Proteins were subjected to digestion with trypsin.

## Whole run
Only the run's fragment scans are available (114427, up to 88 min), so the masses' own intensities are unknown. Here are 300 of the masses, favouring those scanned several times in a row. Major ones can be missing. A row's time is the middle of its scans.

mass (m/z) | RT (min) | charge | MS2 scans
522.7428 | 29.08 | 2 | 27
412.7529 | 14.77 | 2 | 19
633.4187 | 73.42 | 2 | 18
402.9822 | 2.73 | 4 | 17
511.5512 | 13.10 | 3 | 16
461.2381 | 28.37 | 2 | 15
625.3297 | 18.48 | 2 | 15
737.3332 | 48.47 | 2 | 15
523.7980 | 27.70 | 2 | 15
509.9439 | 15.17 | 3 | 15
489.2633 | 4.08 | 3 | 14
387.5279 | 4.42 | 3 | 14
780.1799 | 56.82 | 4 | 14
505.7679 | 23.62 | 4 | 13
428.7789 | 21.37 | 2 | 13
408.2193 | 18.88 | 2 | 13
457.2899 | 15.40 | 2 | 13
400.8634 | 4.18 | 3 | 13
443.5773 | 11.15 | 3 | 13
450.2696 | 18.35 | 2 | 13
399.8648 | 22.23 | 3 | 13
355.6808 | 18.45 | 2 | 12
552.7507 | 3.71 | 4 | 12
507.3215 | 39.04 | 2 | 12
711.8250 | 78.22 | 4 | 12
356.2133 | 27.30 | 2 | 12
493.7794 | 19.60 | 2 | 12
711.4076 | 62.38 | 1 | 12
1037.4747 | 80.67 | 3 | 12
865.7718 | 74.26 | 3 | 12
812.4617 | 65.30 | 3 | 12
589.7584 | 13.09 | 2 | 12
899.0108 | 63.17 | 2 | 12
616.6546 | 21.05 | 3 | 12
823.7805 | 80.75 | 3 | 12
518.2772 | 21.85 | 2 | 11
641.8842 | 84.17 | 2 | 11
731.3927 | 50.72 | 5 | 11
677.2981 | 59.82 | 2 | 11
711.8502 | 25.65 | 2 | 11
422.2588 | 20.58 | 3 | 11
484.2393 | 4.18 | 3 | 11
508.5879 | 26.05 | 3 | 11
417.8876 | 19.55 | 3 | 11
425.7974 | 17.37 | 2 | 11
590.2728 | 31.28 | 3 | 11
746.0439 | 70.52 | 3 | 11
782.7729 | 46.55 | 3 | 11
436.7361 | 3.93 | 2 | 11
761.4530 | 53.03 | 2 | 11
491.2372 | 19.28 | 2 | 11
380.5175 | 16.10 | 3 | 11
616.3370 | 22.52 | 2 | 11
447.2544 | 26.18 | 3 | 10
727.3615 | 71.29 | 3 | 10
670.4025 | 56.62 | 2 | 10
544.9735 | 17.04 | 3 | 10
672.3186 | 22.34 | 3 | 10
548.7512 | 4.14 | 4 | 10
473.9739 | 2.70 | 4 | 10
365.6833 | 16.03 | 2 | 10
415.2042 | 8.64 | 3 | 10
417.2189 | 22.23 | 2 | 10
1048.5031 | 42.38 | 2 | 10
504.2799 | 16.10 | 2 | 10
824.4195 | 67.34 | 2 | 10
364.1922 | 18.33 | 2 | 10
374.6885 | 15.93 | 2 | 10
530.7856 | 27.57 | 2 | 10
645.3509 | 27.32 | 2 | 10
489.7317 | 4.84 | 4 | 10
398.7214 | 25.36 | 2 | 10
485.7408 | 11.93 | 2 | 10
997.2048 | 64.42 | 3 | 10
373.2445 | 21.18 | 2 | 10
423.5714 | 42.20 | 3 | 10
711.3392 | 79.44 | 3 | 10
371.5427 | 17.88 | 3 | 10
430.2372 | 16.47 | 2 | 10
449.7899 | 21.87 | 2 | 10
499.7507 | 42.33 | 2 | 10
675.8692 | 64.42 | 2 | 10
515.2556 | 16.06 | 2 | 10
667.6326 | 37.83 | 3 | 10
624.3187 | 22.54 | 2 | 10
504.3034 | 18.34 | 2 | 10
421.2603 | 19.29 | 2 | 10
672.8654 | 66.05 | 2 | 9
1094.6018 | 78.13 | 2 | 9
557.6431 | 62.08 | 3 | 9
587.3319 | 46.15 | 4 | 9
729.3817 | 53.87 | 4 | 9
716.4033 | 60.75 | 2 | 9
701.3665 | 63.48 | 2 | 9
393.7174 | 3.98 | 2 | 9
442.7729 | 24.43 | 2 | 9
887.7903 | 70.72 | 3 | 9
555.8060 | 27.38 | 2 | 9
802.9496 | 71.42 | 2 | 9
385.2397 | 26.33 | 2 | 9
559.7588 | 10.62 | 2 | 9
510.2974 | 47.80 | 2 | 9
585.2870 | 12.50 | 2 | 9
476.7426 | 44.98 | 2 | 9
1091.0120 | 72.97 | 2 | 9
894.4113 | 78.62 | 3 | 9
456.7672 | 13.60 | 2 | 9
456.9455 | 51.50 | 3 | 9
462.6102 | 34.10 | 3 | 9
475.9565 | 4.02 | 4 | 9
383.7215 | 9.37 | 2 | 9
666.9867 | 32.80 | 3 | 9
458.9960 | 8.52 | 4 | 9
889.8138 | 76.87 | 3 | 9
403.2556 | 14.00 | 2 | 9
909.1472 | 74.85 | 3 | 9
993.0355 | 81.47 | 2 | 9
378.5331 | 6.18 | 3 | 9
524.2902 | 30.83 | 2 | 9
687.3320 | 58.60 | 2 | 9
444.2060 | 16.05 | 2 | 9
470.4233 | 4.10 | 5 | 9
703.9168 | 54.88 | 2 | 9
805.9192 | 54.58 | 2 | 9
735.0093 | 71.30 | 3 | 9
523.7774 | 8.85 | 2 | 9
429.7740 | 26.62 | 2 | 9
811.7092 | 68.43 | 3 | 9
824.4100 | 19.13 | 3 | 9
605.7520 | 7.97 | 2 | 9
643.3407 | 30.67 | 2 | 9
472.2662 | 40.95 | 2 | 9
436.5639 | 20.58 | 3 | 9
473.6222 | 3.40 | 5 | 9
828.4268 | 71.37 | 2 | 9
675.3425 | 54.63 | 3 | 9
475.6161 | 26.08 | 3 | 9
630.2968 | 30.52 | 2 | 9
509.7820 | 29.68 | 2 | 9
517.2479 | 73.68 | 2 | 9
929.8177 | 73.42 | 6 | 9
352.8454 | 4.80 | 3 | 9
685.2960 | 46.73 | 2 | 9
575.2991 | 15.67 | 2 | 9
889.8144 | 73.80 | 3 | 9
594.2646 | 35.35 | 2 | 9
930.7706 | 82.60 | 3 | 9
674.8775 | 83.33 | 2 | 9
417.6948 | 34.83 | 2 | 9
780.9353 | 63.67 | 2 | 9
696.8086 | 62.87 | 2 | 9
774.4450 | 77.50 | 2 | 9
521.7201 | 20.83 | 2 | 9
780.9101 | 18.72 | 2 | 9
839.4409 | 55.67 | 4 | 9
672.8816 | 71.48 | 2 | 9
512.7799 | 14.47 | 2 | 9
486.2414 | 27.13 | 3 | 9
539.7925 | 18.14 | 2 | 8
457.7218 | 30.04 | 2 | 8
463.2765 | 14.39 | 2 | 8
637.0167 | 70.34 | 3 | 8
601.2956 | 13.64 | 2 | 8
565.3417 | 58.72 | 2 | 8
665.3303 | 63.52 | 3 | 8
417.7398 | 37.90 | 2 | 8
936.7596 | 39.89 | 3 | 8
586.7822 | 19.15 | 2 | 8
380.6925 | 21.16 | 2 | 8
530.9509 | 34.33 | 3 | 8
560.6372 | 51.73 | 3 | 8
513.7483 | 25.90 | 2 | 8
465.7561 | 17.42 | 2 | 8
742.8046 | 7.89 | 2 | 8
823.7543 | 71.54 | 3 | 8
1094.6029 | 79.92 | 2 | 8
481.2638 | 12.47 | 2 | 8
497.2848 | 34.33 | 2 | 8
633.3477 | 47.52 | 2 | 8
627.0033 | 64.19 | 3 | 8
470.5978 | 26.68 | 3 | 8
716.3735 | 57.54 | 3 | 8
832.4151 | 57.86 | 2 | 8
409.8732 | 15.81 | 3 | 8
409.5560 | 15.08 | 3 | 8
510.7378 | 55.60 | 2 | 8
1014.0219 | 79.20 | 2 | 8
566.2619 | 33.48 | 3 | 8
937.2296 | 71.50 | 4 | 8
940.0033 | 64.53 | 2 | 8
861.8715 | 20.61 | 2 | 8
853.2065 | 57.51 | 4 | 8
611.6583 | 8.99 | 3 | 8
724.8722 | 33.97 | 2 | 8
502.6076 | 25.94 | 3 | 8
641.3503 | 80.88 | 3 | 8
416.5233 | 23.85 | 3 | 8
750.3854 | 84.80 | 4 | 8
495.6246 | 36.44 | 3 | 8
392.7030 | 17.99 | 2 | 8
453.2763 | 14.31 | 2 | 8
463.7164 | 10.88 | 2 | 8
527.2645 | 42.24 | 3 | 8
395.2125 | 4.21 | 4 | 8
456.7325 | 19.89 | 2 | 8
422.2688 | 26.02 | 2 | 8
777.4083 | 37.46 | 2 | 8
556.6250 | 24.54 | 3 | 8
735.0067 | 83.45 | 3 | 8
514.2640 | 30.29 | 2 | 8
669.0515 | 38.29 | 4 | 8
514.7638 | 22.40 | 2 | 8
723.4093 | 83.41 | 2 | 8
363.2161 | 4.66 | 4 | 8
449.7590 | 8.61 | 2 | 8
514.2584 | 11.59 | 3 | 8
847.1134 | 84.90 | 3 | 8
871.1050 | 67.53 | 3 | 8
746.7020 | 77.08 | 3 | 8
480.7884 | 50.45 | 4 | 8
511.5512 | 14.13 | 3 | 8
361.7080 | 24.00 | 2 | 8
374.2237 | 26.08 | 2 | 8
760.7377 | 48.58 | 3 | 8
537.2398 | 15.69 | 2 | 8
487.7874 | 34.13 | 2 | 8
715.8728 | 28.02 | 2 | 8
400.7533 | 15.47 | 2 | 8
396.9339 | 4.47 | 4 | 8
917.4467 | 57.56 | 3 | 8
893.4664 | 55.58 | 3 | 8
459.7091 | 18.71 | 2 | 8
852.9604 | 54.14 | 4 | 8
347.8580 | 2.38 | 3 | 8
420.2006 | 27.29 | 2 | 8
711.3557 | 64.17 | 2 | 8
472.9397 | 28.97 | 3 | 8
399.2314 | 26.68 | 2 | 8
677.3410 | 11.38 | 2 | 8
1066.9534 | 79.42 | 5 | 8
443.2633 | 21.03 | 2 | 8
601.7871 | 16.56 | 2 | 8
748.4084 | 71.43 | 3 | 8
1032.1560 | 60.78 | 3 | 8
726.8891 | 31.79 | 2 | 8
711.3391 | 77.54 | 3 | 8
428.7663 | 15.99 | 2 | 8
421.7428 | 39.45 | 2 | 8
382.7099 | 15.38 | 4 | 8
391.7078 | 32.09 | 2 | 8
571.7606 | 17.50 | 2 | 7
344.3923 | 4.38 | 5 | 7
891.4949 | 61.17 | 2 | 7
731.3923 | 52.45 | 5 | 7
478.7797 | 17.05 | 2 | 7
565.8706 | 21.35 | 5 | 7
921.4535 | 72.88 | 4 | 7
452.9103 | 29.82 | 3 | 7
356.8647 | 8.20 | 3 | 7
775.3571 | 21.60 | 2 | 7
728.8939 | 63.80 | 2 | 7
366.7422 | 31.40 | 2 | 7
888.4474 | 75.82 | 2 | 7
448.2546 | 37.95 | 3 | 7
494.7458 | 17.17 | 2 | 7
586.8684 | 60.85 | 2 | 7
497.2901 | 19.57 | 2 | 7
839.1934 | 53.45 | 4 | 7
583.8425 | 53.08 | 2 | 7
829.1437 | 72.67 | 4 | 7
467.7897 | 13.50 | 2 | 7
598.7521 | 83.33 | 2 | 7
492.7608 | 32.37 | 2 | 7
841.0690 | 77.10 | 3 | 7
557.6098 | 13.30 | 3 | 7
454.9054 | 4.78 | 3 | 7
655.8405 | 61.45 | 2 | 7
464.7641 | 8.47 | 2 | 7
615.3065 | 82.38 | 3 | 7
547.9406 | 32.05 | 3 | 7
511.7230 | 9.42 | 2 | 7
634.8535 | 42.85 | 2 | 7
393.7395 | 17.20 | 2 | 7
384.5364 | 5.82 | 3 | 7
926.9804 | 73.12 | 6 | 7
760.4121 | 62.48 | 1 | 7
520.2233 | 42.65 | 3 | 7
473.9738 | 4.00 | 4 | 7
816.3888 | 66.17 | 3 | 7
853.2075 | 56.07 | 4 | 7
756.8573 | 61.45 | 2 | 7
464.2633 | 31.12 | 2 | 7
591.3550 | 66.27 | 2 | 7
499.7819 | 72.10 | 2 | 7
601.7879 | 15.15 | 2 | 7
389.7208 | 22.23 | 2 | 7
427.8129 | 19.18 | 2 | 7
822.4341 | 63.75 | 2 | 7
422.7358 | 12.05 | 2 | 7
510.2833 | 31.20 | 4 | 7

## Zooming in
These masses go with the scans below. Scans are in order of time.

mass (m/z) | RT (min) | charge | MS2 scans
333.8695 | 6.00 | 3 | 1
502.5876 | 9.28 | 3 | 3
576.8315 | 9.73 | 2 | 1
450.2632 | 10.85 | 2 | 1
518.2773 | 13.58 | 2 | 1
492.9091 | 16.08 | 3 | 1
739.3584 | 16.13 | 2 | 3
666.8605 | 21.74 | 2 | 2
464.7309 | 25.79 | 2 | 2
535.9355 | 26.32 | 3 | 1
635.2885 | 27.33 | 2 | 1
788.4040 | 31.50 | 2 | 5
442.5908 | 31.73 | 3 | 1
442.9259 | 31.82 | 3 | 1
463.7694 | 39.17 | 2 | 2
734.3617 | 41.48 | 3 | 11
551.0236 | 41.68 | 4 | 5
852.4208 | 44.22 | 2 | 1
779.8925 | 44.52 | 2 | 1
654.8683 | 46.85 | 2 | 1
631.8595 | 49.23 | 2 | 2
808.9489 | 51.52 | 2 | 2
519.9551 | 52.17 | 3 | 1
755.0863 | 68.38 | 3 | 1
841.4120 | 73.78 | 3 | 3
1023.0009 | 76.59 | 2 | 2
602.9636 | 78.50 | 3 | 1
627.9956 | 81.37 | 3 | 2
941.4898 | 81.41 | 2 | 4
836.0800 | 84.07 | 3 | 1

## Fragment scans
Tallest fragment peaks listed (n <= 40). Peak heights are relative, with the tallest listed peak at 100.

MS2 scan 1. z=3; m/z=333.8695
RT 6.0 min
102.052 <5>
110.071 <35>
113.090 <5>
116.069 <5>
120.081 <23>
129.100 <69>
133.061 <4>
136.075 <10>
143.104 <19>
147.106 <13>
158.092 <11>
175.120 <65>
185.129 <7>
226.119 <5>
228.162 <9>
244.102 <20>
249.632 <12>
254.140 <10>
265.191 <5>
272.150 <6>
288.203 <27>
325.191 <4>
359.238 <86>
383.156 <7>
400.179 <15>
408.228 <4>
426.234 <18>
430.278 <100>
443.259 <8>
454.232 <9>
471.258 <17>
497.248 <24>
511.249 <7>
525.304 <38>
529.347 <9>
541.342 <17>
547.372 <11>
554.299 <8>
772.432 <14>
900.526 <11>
Best match: VKDQVAALR (confidence 0.99)
Fragment assignments: y1 at 175.12, y2 at 288.20, y3 at 359.24, y4 at 430.28, y5 at 529.35, y7 at 772.43, y8 at 900.53, b4 at 471.26, y1-NH3 at 158.09, b3-H2O at 325.19, b4-NH3 at 454.23, a4 at 443.26, int(AL) at 185.13

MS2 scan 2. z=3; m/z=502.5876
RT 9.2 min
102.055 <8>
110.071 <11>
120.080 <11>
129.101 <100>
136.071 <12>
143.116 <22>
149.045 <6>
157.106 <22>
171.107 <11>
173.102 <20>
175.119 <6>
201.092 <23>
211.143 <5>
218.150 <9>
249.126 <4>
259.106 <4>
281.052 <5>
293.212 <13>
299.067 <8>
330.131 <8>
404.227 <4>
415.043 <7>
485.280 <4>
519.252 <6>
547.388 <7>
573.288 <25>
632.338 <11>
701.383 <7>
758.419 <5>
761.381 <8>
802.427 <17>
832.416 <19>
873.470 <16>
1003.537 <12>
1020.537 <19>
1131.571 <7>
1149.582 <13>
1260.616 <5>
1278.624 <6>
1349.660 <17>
Best match: GVAEEFATKPEEAK (confidence 0.99)
Fragment assignments: y2 at 218.15, y5 at 573.29, y6 at 701.38, y7 at 802.43, y8 at 873.47, y9 at 1020.54, y10 at 1149.58, y11 at 1278.62, y12 at 1349.66, y10-H2O at 1131.57, y11-H2O at 1260.62, a2 at 129.10, int(AEE) at 330.13, imm(E) at 102.06, imm(F) at 120.08

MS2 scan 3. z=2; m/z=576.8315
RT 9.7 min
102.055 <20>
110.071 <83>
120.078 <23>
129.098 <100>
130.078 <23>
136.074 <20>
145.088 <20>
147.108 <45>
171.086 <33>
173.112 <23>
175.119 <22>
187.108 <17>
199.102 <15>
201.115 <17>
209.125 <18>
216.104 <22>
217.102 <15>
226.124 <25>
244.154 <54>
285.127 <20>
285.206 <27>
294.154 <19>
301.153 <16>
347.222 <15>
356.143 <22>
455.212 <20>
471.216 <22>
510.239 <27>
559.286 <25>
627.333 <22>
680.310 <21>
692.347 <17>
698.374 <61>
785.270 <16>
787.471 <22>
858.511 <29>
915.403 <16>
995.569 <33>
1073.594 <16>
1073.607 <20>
Best match: GVHAGGNVISLK as its M+1 isotope (confidence 0.65)
Fragment assignments: y3 at 347.22, y8 at 787.47, y9 at 858.51, y10 at 995.57, b3 at 294.15, b8 at 692.35, imm(H) at 110.07

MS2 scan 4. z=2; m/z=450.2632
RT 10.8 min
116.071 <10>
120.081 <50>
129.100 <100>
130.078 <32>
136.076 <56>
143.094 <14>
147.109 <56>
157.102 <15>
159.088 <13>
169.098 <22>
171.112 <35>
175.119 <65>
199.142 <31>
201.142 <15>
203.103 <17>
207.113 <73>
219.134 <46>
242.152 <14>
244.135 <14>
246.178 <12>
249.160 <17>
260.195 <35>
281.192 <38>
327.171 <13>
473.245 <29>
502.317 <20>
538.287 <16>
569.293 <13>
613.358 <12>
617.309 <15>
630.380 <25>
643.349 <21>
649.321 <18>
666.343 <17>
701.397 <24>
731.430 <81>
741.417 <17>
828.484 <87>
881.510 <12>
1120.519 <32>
Best match: APTQLEIK (confidence 0.99)
Fragment assignments: y2 at 260.20, y4 at 502.32, y5 at 630.38, y6 at 731.43, y7 at 828.48, b2 at 169.10, y5-NH3 at 613.36, a3 at 242.15, int(PTQLE) at 569.29

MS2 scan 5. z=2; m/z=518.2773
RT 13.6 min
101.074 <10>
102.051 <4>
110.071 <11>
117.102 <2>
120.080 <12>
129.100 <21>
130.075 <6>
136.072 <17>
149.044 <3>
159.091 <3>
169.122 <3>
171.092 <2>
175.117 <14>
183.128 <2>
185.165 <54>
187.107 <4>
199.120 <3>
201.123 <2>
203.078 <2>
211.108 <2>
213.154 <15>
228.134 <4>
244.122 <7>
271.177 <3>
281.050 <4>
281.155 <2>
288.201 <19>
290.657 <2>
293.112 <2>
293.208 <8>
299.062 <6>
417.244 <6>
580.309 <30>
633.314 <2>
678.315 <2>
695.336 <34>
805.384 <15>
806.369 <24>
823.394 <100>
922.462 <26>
Best match: IVQDYELR (confidence 0.99)
Fragment assignments: y1 at 175.12, y2 at 288.20, y3 at 417.24, y4 at 580.31, y4^2+ at 290.66, y5 at 695.34, y6 at 823.39, y7 at 922.46, y2-NH3 at 271.18, y5-NH3 at 678.32, y6-H2O at 805.38, y6-NH3 at 806.37, a2 at 185.17, int(VQ) at 228.13, int(YE) at 293.11

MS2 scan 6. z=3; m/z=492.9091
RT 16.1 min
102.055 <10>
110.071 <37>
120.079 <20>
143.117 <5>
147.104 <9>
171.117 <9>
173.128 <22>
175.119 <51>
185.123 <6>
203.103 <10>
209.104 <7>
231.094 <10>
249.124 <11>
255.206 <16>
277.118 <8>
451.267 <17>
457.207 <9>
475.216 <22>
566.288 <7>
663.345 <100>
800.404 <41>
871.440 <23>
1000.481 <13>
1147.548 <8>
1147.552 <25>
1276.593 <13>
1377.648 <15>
Best match: VTEFEAHPDYIR (confidence 0.99)
Fragment assignments: y1 at 175.12, y3 at 451.27, y4 at 566.29, y5 at 663.35, y6 at 800.40, y7 at 871.44, y8 at 1000.48, y9 at 1147.55, y10 at 1276.59, y11 at 1377.65, a2 at 173.13, int(AH) at 209.10, int(EF-CO) at 249.12, int(EF) at 277.12, imm(E) at 102.06, imm(H) at 110.07, imm(F) at 120.08

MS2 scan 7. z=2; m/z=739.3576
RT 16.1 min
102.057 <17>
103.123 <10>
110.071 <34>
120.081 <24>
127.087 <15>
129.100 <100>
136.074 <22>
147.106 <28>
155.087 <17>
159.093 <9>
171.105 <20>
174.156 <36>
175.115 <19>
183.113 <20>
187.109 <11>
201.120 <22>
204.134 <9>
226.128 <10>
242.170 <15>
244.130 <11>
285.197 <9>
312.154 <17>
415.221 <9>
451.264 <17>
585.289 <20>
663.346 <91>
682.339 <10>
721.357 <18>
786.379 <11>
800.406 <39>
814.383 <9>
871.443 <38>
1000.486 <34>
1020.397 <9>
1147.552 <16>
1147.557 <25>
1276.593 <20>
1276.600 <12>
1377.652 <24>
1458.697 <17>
Best match: VTEFEAHPDYIR as its M+1 isotope (confidence 0.99)
Fragment assignments: y3 at 451.26, y5 at 663.35, y6 at 800.41, y7 at 871.44, y8 at 1000.49, y9 at 1147.55, y10 at 1276.59, y11 at 1377.65, b2 at 201.12, b7 at 814.38, b2-H2O at 183.11, b3-H2O at 312.15, a7 at 786.38, imm(H) at 110.07, imm(F) at 120.08, imm(Y) at 136.07

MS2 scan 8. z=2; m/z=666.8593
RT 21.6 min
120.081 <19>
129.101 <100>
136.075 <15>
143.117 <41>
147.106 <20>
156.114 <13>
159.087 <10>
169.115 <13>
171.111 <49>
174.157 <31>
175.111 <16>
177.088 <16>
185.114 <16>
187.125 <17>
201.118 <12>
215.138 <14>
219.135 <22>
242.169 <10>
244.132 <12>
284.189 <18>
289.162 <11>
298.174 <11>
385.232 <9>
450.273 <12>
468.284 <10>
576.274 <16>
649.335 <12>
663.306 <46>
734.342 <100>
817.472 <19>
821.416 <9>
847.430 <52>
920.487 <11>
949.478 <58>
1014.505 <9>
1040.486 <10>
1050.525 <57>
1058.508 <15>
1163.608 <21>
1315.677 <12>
Best match: AVLTTIASSAENR (confidence 0.99)
Fragment assignments: y2 at 289.16, y5 at 576.27, y6 at 663.31, y7 at 734.34, y8 at 847.43, b2 at 171.11, b5-H2O at 468.28, a2 at 143.12

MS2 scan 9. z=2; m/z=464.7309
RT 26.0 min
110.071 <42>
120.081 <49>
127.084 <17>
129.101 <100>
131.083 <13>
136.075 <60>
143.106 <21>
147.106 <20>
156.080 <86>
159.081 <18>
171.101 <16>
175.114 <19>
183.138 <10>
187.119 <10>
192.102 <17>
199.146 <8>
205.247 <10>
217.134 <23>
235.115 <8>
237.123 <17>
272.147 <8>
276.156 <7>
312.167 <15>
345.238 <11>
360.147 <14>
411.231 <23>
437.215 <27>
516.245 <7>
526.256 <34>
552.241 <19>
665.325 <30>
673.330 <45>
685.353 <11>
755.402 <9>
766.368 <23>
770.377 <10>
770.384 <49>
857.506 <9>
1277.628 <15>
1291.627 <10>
Best match: TGPFDVGVH (confidence 0.99)
Fragment assignments: y1 at 156.08, y3 at 312.17, y4 at 411.23, y5 at 526.26, y6 at 673.33, y7 at 770.38, a2 at 131.08, int(PFDVG) at 516.25, imm(H) at 110.07, imm(F) at 120.08

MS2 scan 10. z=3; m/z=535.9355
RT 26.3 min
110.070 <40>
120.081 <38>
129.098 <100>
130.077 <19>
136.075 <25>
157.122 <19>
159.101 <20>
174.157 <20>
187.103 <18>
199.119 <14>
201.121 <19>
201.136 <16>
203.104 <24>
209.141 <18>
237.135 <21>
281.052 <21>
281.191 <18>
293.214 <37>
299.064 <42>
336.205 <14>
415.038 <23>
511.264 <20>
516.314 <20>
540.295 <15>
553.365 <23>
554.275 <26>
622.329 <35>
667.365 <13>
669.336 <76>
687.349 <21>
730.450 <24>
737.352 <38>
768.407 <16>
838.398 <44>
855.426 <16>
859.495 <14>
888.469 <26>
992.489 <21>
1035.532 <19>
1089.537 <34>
Best match: HVVFGEVTDGMSTVK (confidence 0.99)
Fragment assignments: y6 at 622.33, y7 at 737.35, y8 at 838.40, b2 at 237.14, b3 at 336.21, b5 at 540.30, b6 at 669.34, b7 at 768.41, a2 at 209.14, imm(H) at 110.07, imm(F) at 120.08

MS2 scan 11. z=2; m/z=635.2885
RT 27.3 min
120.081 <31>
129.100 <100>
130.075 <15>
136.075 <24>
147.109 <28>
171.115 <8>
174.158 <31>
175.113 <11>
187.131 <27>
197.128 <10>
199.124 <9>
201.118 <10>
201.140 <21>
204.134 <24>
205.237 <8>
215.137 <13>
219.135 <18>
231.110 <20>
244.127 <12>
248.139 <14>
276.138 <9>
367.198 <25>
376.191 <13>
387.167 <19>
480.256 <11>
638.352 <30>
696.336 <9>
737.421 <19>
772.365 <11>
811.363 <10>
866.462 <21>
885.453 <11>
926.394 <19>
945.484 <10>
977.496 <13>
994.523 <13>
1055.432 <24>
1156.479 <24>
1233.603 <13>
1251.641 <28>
Best match: ITEDDFAEMAK (confidence 0.99)
Fragment assignments: y6 at 696.34, y7 at 811.36, y8 at 926.39, y9 at 1055.43, y10 at 1156.48, b2 at 215.14, y1-H2O at 129.10, b2-H2O at 197.13, imm(F) at 120.08

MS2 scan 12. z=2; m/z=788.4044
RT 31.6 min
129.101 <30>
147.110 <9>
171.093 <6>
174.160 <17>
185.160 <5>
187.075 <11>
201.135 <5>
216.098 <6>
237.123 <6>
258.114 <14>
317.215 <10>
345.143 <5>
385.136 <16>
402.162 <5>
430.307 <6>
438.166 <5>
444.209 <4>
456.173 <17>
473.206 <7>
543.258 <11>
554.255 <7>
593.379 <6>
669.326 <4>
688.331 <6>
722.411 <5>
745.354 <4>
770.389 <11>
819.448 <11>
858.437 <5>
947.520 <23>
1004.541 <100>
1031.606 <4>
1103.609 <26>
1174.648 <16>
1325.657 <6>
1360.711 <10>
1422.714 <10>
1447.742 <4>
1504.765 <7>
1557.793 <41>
Best match: QSGEAVGPQEYIGIK (confidence 0.99)
Fragment assignments: y1 at 147.11, y3 at 317.22, y4 at 430.31, y6 at 722.41, y8 at 947.52, y9 at 1004.54, y10 at 1103.61, y11 at 1174.65, y13 at 1360.71, y14 at 1447.74, b2 at 216.10, b4 at 402.16, y1-H2O at 129.10, b4-NH3 at 385.14, b5-NH3 at 456.17, b6-H2O at 554.26, int(SGEA) at 345.14, int(PQEYIG) at 688.33

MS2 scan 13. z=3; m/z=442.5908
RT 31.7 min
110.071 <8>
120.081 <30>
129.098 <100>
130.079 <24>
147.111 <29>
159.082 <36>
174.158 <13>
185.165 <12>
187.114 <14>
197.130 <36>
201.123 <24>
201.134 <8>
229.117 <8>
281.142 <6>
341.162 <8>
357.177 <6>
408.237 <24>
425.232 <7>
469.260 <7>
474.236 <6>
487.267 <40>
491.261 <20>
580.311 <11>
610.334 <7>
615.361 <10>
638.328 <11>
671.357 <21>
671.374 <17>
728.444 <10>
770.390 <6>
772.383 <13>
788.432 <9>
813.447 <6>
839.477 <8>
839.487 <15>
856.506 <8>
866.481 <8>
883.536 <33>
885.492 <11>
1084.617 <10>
Best match: QIDIQLKPGWK (confidence 0.99)
Fragment assignments: y1 at 147.11, y4 at 487.27, y5 at 615.36, y6 at 728.44, y7 at 856.51, y9 at 1084.62, b3 at 357.18, y7-NH3 at 839.48, b5-H2O at 580.31, int(PGW) at 341.16

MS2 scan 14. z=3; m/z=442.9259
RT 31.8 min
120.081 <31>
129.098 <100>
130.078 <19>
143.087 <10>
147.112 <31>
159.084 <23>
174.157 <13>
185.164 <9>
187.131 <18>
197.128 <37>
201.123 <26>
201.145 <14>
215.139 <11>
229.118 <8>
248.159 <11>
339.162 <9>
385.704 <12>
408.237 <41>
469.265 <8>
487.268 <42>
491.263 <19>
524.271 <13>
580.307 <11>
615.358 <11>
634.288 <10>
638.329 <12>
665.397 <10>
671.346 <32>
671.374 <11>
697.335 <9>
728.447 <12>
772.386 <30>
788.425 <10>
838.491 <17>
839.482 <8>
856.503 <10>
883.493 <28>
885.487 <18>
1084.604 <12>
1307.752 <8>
Best match: QIDIQLKPGWK as its M+1 isotope (confidence 0.99)
Fragment assignments: y1 at 147.11, y4 at 487.27, y5 at 615.36, y6 at 728.45, y7 at 856.50, y9 at 1084.60, b7 at 839.48, b3-H2O at 339.16, b5-H2O at 580.31

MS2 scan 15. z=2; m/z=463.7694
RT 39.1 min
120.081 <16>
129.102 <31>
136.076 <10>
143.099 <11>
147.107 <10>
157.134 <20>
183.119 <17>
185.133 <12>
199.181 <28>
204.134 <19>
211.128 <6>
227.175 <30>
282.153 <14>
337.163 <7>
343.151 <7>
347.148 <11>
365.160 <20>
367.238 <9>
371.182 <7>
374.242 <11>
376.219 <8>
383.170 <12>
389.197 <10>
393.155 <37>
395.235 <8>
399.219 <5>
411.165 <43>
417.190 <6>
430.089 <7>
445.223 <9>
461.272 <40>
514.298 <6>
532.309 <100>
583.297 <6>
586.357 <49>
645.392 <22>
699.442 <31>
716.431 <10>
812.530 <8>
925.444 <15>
Best match: [-17.0265]-QVALASGLGK (confidence 0.99)
Fragment assignments: y2 at 204.13, y4 at 374.24, y5 at 461.27, y6 at 532.31, y7 at 645.39, y8 at 716.43, y1-H2O at 129.10, y6-H2O at 514.30

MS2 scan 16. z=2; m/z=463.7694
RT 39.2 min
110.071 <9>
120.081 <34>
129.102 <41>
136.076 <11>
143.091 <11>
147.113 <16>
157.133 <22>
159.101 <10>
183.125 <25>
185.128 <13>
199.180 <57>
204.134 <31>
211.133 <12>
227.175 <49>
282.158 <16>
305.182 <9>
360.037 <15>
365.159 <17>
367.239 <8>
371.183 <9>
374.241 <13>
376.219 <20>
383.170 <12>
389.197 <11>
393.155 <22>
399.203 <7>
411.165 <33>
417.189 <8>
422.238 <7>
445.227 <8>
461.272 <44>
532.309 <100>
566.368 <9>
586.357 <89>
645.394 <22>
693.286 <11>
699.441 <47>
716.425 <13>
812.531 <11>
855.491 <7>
Same precursor as scan 15 and at about the same time. Shared peaks include scan 15's y2, y4, y5, y6, y7 and y8.
Best match: [-17.0265]-QVALASGLGK (confidence 0.99)
Fragment assignments: y1 at 147.11, y2 at 204.13, y4 at 374.24, y5 at 461.27, y6 at 532.31, y7 at 645.39, y8 at 716.43, y1-H2O at 129.10

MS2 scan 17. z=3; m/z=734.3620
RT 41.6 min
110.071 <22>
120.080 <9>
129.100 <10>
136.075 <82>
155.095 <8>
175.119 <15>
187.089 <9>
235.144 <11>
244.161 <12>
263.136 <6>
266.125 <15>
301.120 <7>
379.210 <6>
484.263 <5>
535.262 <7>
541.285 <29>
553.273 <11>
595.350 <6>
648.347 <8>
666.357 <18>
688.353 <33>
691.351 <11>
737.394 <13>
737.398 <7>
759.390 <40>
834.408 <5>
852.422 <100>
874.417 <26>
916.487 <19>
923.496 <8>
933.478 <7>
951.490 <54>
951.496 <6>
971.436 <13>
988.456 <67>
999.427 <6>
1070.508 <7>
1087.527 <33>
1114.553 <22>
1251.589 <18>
Best match: HQLSSLADVYVNDAFGTAHR (confidence 0.99)
Fragment assignments: y1 at 175.12, y4 at 484.26, y5 at 541.29, y6 at 688.35, y7 at 759.39, y8 at 874.42, y9 at 988.46, y10 at 1087.53, b2 at 266.13, b3 at 379.21, b5 at 553.27, b6 at 666.36, b7 at 737.39, b8 at 852.42, b9 at 951.49, b10 at 1114.55, y9-NH3 at 971.44, y10-NH3 at 1070.51, b5-H2O at 535.26, b6-H2O at 648.35, b8-H2O at 834.41, b9-H2O at 933.48, a9 at 923.50, imm(H) at 110.07, imm(F) at 120.08, imm(Y) at 136.08

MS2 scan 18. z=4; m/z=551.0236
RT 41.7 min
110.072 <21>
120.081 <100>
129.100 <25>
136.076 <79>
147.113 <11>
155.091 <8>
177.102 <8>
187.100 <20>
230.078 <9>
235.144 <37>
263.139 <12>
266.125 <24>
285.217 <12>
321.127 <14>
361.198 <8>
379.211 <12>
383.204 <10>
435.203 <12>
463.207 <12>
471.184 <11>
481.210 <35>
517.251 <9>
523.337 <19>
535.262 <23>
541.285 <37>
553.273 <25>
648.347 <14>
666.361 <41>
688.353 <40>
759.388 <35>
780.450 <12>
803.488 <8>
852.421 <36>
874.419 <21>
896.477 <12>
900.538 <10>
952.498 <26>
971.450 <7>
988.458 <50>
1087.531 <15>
Same neutral mass as scan 17, at another charge and at about the same time. The peaks in common include scan 17's b6, b8, y5, y6, y7, y8, y9 and y10.
Best match: HQLSSLADVYVNDAFGTAHR (confidence 0.99)
Fragment assignments: y5 at 541.29, y6 at 688.35, y7 at 759.39, y8 at 874.42, y9 at 988.46, y10 at 1087.53, b2 at 266.13, b3 at 379.21, b5 at 553.27, b6 at 666.36, b8 at 852.42, b3-H2O at 361.20, b5-H2O at 535.26, b6-H2O at 648.35, int(ND) at 230.08, int(VY-CO) at 235.14, int(VY) at 263.14, imm(H) at 110.07, imm(F) at 120.08, imm(Y) at 136.08

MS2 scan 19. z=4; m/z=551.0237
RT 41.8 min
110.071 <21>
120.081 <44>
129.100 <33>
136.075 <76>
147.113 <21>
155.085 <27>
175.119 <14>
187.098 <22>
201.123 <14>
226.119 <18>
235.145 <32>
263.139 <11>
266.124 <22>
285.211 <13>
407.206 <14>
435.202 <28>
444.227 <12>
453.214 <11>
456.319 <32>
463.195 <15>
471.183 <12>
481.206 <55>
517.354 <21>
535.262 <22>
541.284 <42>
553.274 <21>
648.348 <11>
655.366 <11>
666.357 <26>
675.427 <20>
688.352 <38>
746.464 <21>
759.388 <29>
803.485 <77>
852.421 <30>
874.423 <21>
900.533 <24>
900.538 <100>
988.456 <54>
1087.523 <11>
Same precursor as scan 18 and at about the same time. The peaks in common include that scan's b6, b8, y5, y6, y7, y8, y9 and y10.
Best match: HQLSSLADVYVNDAFGTAHR (confidence 0.99)
Fragment assignments: y1 at 175.12, y5 at 541.28, y6 at 688.35, y7 at 759.39, y8 at 874.42, y9 at 988.46, y10 at 1087.52, b2 at 266.12, b5 at 553.27, b6 at 666.36, b8 at 852.42, b5-H2O at 535.26, b6-H2O at 648.35, int(LS) at 201.12, int(VY-CO) at 235.15, int(VY) at 263.14, imm(H) at 110.07, imm(F) at 120.08, imm(Y) at 136.08

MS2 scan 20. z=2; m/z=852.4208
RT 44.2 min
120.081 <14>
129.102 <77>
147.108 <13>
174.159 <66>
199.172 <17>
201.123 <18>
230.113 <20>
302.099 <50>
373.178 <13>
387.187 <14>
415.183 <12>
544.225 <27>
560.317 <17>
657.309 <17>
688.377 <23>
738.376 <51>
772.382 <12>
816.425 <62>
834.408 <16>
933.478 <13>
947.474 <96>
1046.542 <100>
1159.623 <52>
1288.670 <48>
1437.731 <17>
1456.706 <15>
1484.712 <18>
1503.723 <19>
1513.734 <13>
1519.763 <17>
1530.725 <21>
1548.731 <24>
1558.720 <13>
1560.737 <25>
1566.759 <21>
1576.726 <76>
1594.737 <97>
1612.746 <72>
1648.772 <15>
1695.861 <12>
Best match: ADDIEIVMQQANVTR as its M+1 isotope (confidence 0.90)
Fragment assignments: y5 at 560.32, y6 at 688.38, y7 at 816.43, y8 at 947.47, y9 at 1046.54, y10 at 1159.62, y11 at 1288.67, b3 at 302.10, b4 at 415.18, b5 at 544.23, b6 at 657.31, a4 at 387.19, int(VT) at 201.12

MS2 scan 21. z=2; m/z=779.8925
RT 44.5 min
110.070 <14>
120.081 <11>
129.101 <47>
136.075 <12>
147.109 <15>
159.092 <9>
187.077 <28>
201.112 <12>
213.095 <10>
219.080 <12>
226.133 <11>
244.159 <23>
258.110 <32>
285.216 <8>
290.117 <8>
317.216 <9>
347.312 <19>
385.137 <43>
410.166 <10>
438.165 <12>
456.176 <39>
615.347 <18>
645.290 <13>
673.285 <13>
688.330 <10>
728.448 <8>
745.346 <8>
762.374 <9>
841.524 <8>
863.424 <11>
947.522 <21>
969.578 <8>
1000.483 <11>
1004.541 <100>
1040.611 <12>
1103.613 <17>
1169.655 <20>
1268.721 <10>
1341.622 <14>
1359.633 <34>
Relative to scan 12, this peptide measures about 17.02 Da lighter. Shared peaks include scan 12's y3, y8, y9 and y10. Moved by the same mass: scan 12's b4 to 385.14.
Best match: [-17.0265]-QSGEAVGPQEYIGIK (confidence 0.90)
Fragment assignments: y3 at 317.22, y8 at 947.52, y9 at 1004.54, y10 at 1103.61, b4 at 385.14, b5 at 456.18, y1-H2O at 129.10, b5-H2O at 438.17, int(GEA) at 258.11, int(PQEYIG) at 688.33, imm(Y) at 136.08
Likely interfering peptide: M[+15.9949]AAVEAQLLPETLR (2+, m/z 779.42): b2 at 219.08, b3 at 290.12, y5 at 615.35, y8 at 969.58, y9 at 1040.61, y10 at 1169.66, y11 at 1268.72

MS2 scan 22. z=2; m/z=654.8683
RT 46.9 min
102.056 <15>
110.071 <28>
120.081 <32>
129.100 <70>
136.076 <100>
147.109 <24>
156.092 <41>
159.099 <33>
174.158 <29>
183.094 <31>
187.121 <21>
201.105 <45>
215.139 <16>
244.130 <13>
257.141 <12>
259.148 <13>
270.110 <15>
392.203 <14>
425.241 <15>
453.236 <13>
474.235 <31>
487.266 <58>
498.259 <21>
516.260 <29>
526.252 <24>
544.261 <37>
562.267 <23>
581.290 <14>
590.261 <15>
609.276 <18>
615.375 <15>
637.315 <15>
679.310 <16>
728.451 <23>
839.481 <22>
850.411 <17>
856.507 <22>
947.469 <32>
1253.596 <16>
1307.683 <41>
Compared with scan 13, the neutral mass is about 17.03 Da lighter. The peaks in common include that scan's y4, y6 and y7.
Best match: [-17.0265]-QIDIQLKPGWK (confidence 0.90)
Fragment assignments: y4 at 487.27, y6 at 728.45, y7 at 856.51, b4 at 453.24, b5 at 581.29, y7-NH3 at 839.48, a4 at 425.24

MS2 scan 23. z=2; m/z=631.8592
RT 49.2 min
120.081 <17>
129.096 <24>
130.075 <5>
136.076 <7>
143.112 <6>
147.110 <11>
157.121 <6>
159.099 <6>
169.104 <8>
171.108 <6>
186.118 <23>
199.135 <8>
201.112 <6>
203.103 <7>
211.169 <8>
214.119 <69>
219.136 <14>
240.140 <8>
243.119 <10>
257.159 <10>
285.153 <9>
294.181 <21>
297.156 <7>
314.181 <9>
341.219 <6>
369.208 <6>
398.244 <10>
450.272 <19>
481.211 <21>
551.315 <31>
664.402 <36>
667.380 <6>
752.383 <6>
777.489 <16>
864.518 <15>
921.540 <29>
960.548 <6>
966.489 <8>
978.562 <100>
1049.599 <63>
Best match: GGVAGGSILTGVFK (confidence 0.99)
Fragment assignments: y1 at 147.11, y2 at 294.18, y4 at 450.27, y5 at 551.32, y6 at 664.40, y7 at 777.49, y8 at 864.52, y9 at 921.54, y10 at 978.56, y11 at 1049.60, b3 at 214.12, b4 at 285.15, y10-H2O at 960.55, a4 at 257.16, imm(F) at 120.08

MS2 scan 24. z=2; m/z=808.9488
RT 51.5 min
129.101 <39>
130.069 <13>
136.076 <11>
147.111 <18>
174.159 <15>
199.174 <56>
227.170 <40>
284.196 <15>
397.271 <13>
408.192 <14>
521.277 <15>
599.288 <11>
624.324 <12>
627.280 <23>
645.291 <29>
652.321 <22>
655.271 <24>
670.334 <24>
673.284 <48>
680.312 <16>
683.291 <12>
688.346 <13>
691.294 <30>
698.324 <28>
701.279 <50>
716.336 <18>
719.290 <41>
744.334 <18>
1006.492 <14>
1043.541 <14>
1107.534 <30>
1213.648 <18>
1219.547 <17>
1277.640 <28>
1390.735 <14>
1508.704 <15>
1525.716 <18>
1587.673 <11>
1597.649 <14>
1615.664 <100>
Best match: LIIGLTDQELLM[+15.9949]NK (confidence 0.90)
Fragment assignments: y1 at 147.11, y3 at 408.19, y4 at 521.28, y8 at 1006.49, y9 at 1107.53, y11 at 1277.64, y12 at 1390.74, y1-H2O at 129.10, y9-CH4SO at 1043.54, y11-CH4SO at 1213.65

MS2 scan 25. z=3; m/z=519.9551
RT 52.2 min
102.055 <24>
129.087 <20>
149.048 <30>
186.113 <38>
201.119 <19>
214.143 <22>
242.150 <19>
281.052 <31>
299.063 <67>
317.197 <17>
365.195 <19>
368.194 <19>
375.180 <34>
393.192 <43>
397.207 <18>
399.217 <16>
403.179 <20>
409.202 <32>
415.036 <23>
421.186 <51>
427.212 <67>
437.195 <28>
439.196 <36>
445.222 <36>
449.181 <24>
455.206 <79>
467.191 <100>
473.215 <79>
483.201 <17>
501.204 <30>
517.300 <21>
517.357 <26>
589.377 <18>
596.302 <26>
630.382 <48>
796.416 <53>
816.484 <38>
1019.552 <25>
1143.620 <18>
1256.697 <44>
Best match: NATVQVESVIEQLK (confidence 0.60)
Fragment assignments: y4 at 517.30, y5 at 630.38, y7 at 816.48, b4-H2O at 368.19, b6-NH3 at 596.30, imm(E) at 102.06

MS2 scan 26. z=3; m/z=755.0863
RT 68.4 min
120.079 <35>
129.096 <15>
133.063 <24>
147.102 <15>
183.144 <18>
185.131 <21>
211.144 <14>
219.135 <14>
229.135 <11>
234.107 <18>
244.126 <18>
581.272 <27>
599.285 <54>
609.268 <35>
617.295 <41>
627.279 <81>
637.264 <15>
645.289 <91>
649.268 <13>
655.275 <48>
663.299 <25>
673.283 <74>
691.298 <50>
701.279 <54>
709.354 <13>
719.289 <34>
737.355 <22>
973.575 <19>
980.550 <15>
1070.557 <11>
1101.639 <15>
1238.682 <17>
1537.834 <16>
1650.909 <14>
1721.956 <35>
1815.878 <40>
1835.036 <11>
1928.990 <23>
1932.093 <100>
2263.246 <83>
Best match: IAM[+15.9949]PLAIEGLHQIEGSLSVLR (confidence 0.90)
Fragment assignments: y9 at 973.58, y10 at 1101.64, y11 at 1238.68, y14 at 1537.83, y15 at 1650.91, y16 at 1721.96, y17 at 1835.04, y18 at 1932.09, b2 at 185.13, parent at 2263.25

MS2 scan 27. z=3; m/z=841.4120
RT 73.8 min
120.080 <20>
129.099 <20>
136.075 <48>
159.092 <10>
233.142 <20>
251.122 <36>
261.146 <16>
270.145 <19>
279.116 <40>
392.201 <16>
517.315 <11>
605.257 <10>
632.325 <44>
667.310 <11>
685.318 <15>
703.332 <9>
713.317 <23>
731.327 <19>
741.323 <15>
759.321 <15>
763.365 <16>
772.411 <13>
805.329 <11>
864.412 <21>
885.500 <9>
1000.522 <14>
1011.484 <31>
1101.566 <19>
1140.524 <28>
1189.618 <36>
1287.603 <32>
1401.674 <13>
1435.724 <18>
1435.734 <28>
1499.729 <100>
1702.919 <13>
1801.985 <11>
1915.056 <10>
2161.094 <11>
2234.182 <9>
Best match: DGYSTVISSIPDWTDLSIM[+15.9949]IHR (confidence 0.60)
Fragment assignments: y6 at 772.41, y7 at 885.50, y8 at 1000.52, y9 at 1101.57, y12 at 1499.73, y12-CH4SO at 1435.73, b6-H2O at 605.26, imm(Y) at 136.08, imm(W) at 159.09
Likely interfering peptide: MFLFEFTMPTASEK (2+, m/z 839.90): b2 at 279.12, b3 at 392.20, y6 at 632.33, y7 at 763.37, y8 at 864.41, y9 at 1011.48, y10 at 1140.52

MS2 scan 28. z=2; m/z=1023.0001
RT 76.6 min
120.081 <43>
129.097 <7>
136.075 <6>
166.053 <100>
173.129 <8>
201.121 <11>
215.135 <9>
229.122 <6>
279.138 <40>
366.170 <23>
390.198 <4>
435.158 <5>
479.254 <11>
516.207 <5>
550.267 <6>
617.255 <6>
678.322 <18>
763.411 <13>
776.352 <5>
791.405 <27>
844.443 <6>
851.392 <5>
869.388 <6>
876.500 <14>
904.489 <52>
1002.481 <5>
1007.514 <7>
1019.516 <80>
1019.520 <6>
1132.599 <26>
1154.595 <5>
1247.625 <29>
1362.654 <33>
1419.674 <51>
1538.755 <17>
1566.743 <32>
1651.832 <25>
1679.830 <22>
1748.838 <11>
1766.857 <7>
Best match: RTEYQLLDIDDGFLSLM[+15.9949] (confidence 0.99)
Fragment assignments: y1 at 166.05, y2 at 279.14, y3 at 366.17, y4 at 479.25, b4 at 550.27, b5 at 678.32, b6 at 791.41, b7 at 904.49, b8 at 1019.52, b9 at 1132.60, b10 at 1247.63, b11 at 1362.65, b12 at 1419.67, b13 at 1566.74, b14 at 1679.83, b15 at 1766.86, b8-NH3 at 1002.48, b15-H2O at 1748.84, a6 at 763.41, a7 at 876.50, a13 at 1538.76, a14 at 1651.83, imm(F) at 120.08, imm(Y) at 136.08

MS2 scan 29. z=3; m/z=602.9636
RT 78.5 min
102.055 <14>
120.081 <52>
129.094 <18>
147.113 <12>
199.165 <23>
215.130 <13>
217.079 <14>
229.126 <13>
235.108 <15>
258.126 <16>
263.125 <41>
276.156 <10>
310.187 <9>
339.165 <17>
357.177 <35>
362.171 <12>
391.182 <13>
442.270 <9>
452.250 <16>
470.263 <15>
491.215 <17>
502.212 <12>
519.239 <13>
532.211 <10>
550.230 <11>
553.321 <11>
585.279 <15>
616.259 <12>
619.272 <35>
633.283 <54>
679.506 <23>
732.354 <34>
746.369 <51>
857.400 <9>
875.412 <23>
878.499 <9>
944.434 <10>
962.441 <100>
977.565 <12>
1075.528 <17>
Best match: FDVEQLLSELNQDEK (confidence 0.99)
Fragment assignments: y1 at 147.11, y2 at 276.16, y3 at 391.18, y4 at 519.24, y5 at 633.28, y6 at 746.37, y7 at 875.41, y8 at 962.44, y9 at 1075.53, b3 at 362.17, b4 at 491.22, b5 at 619.27, b6 at 732.35, y4-NH3 at 502.21, y5-NH3 at 616.26, y7-H2O at 857.40, y8-H2O at 944.43, a2 at 235.11, int(VEQ-H2O) at 339.17, int(VEQ) at 357.18, int(QLLS) at 442.27, int(VEQL) at 470.26, imm(E) at 102.06, imm(F) at 120.08

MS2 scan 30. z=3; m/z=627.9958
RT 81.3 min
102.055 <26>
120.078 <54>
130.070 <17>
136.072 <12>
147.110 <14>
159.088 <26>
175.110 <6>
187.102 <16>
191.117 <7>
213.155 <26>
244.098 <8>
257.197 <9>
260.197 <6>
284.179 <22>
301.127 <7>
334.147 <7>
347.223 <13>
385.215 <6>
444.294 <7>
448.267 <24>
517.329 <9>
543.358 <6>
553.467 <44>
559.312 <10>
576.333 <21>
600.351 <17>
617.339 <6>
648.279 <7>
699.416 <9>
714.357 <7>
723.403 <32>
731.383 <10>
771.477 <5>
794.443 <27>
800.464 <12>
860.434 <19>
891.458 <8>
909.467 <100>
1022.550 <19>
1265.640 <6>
Best match: VLAFWNEIDAFQTSLK (confidence 0.99)
Fragment assignments: y1 at 147.11, y2 at 260.20, y3 at 347.22, y5 at 576.33, y6 at 723.40, y7 at 794.44, y8 at 909.47, y9 at 1022.55, y11 at 1265.64, b5 at 617.34, b6 at 731.38, b7 at 860.43, y5-NH3 at 559.31, y8-H2O at 891.46, b6-NH3 at 714.36, int(WN) at 301.13, imm(E) at 102.06, imm(F) at 120.08

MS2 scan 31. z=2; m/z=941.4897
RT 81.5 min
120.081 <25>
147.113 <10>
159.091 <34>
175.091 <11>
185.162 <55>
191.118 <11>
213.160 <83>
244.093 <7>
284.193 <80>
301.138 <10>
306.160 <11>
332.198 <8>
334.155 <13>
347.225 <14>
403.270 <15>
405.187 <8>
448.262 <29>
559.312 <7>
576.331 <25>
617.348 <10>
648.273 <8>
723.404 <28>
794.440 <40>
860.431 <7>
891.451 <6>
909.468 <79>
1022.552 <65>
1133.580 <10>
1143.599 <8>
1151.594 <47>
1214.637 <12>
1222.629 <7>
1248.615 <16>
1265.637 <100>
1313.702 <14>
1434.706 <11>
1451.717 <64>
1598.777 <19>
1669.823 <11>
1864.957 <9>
Same neutral mass as scan 30, at another charge and at about the same time. Recurring here: that scan's y1, y3, y5, y6, y7, y8, y9 and y11.
Best match: VLAFWNEIDAFQTSLK (confidence 0.99)
Fragment assignments: y1 at 147.11, y3 at 347.23, y5 at 576.33, y6 at 723.40, y7 at 794.44, y8 at 909.47, y9 at 1022.55, y10 at 1151.59, y11 at 1265.64, y12 at 1451.72, y13 at 1598.78, y14 at 1669.82, b2 at 213.16, b5 at 617.35, b7 at 860.43, b12 at 1434.71, y5-NH3 at 559.31, y8-H2O at 891.45, y10-H2O at 1133.58, y11-NH3 at 1248.62, a2 at 185.16, int(NE) at 244.09, int(FW-CO) at 306.16, int(LAF) at 332.20, int(FW) at 334.16, imm(F) at 120.08, imm(W) at 159.09

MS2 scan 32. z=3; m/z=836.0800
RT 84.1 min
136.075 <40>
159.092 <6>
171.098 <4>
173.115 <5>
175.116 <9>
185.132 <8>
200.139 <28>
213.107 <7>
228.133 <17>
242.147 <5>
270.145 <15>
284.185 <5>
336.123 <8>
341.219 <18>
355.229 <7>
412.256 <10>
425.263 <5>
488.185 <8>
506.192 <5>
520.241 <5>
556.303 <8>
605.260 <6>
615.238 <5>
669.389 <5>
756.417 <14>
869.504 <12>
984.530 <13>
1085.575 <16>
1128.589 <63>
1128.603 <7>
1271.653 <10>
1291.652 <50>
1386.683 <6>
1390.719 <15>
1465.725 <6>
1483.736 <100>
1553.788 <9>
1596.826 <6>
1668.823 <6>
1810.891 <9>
Best match: DGYSTVISSIPDWTDLSIMIHR (confidence 0.99)
Fragment assignments: y1 at 175.12, y3 at 425.26, y4 at 556.30, y5 at 669.39, y6 at 756.42, y7 at 869.50, y8 at 984.53, y9 at 1085.58, y10 at 1271.65, y11 at 1386.68, y12 at 1483.74, y13 at 1596.83, b3 at 336.12, y4-NH3^2+ at 270.15, y12-H2O at 1465.73, b5-H2O at 506.19, b6-H2O at 605.26, int(PDWTD) at 615.24, imm(Y) at 136.08, imm(W) at 159.09
Likely interfering peptide: NLLAVAIAADYVYPEIEELKDR (3+, m/z 835.77): b2 at 228.13, b3 at 341.22, b4 at 412.26, y9 at 1128.59, y10 at 1291.65, y11 at 1390.72, y12 at 1553.79, y15 at 1810.89

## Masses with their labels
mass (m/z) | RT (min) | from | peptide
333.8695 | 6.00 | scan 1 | VKDQVAALR
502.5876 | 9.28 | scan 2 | GVAEEFATKPEEAK
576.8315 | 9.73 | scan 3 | GVHAGGNVISLK as its M+1 isotope (uncertain)
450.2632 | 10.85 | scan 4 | APTQLEIK
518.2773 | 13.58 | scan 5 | IVQDYELR
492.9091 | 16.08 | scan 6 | VTEFEAHPDYIR
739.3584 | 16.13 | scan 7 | VTEFEAHPDYIR as its M+1 isotope
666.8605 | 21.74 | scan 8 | AVLTTIASSAENR
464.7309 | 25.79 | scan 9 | TGPFDVGVH
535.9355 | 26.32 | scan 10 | HVVFGEVTDGMSTVK
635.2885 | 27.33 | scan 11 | ITEDDFAEMAK
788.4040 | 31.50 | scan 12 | QSGEAVGPQEYIGIK
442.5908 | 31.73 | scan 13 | QIDIQLKPGWK
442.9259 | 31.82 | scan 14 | QIDIQLKPGWK as its M+1 isotope
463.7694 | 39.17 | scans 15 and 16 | [-17.0265]-QVALASGLGK
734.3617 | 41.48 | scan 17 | HQLSSLADVYVNDAFGTAHR
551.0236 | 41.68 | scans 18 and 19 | HQLSSLADVYVNDAFGTAHR
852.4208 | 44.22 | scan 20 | ADDIEIVMQQANVTR as its M+1 isotope
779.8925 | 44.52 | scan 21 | [-17.0265]-QSGEAVGPQEYIGIK
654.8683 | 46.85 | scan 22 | [-17.0265]-QIDIQLKPGWK
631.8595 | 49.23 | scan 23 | GGVAGGSILTGVFK
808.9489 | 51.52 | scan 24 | LIIGLTDQELLM[+15.9949]NK
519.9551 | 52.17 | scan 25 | NATVQVESVIEQLK (uncertain)
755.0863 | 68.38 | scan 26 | IAM[+15.9949]PLAIEGLHQIEGSLSVLR
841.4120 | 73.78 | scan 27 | DGYSTVISSIPDWTDLSIM[+15.9949]IHR (uncertain)
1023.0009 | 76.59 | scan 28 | RTEYQLLDIDDGFLSLM[+15.9949]
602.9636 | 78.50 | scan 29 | FDVEQLLSELNQDEK
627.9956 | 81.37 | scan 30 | VLAFWNEIDAFQTSLK
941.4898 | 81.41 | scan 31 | VLAFWNEIDAFQTSLK
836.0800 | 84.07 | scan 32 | DGYSTVISSIPDWTDLSIMIHR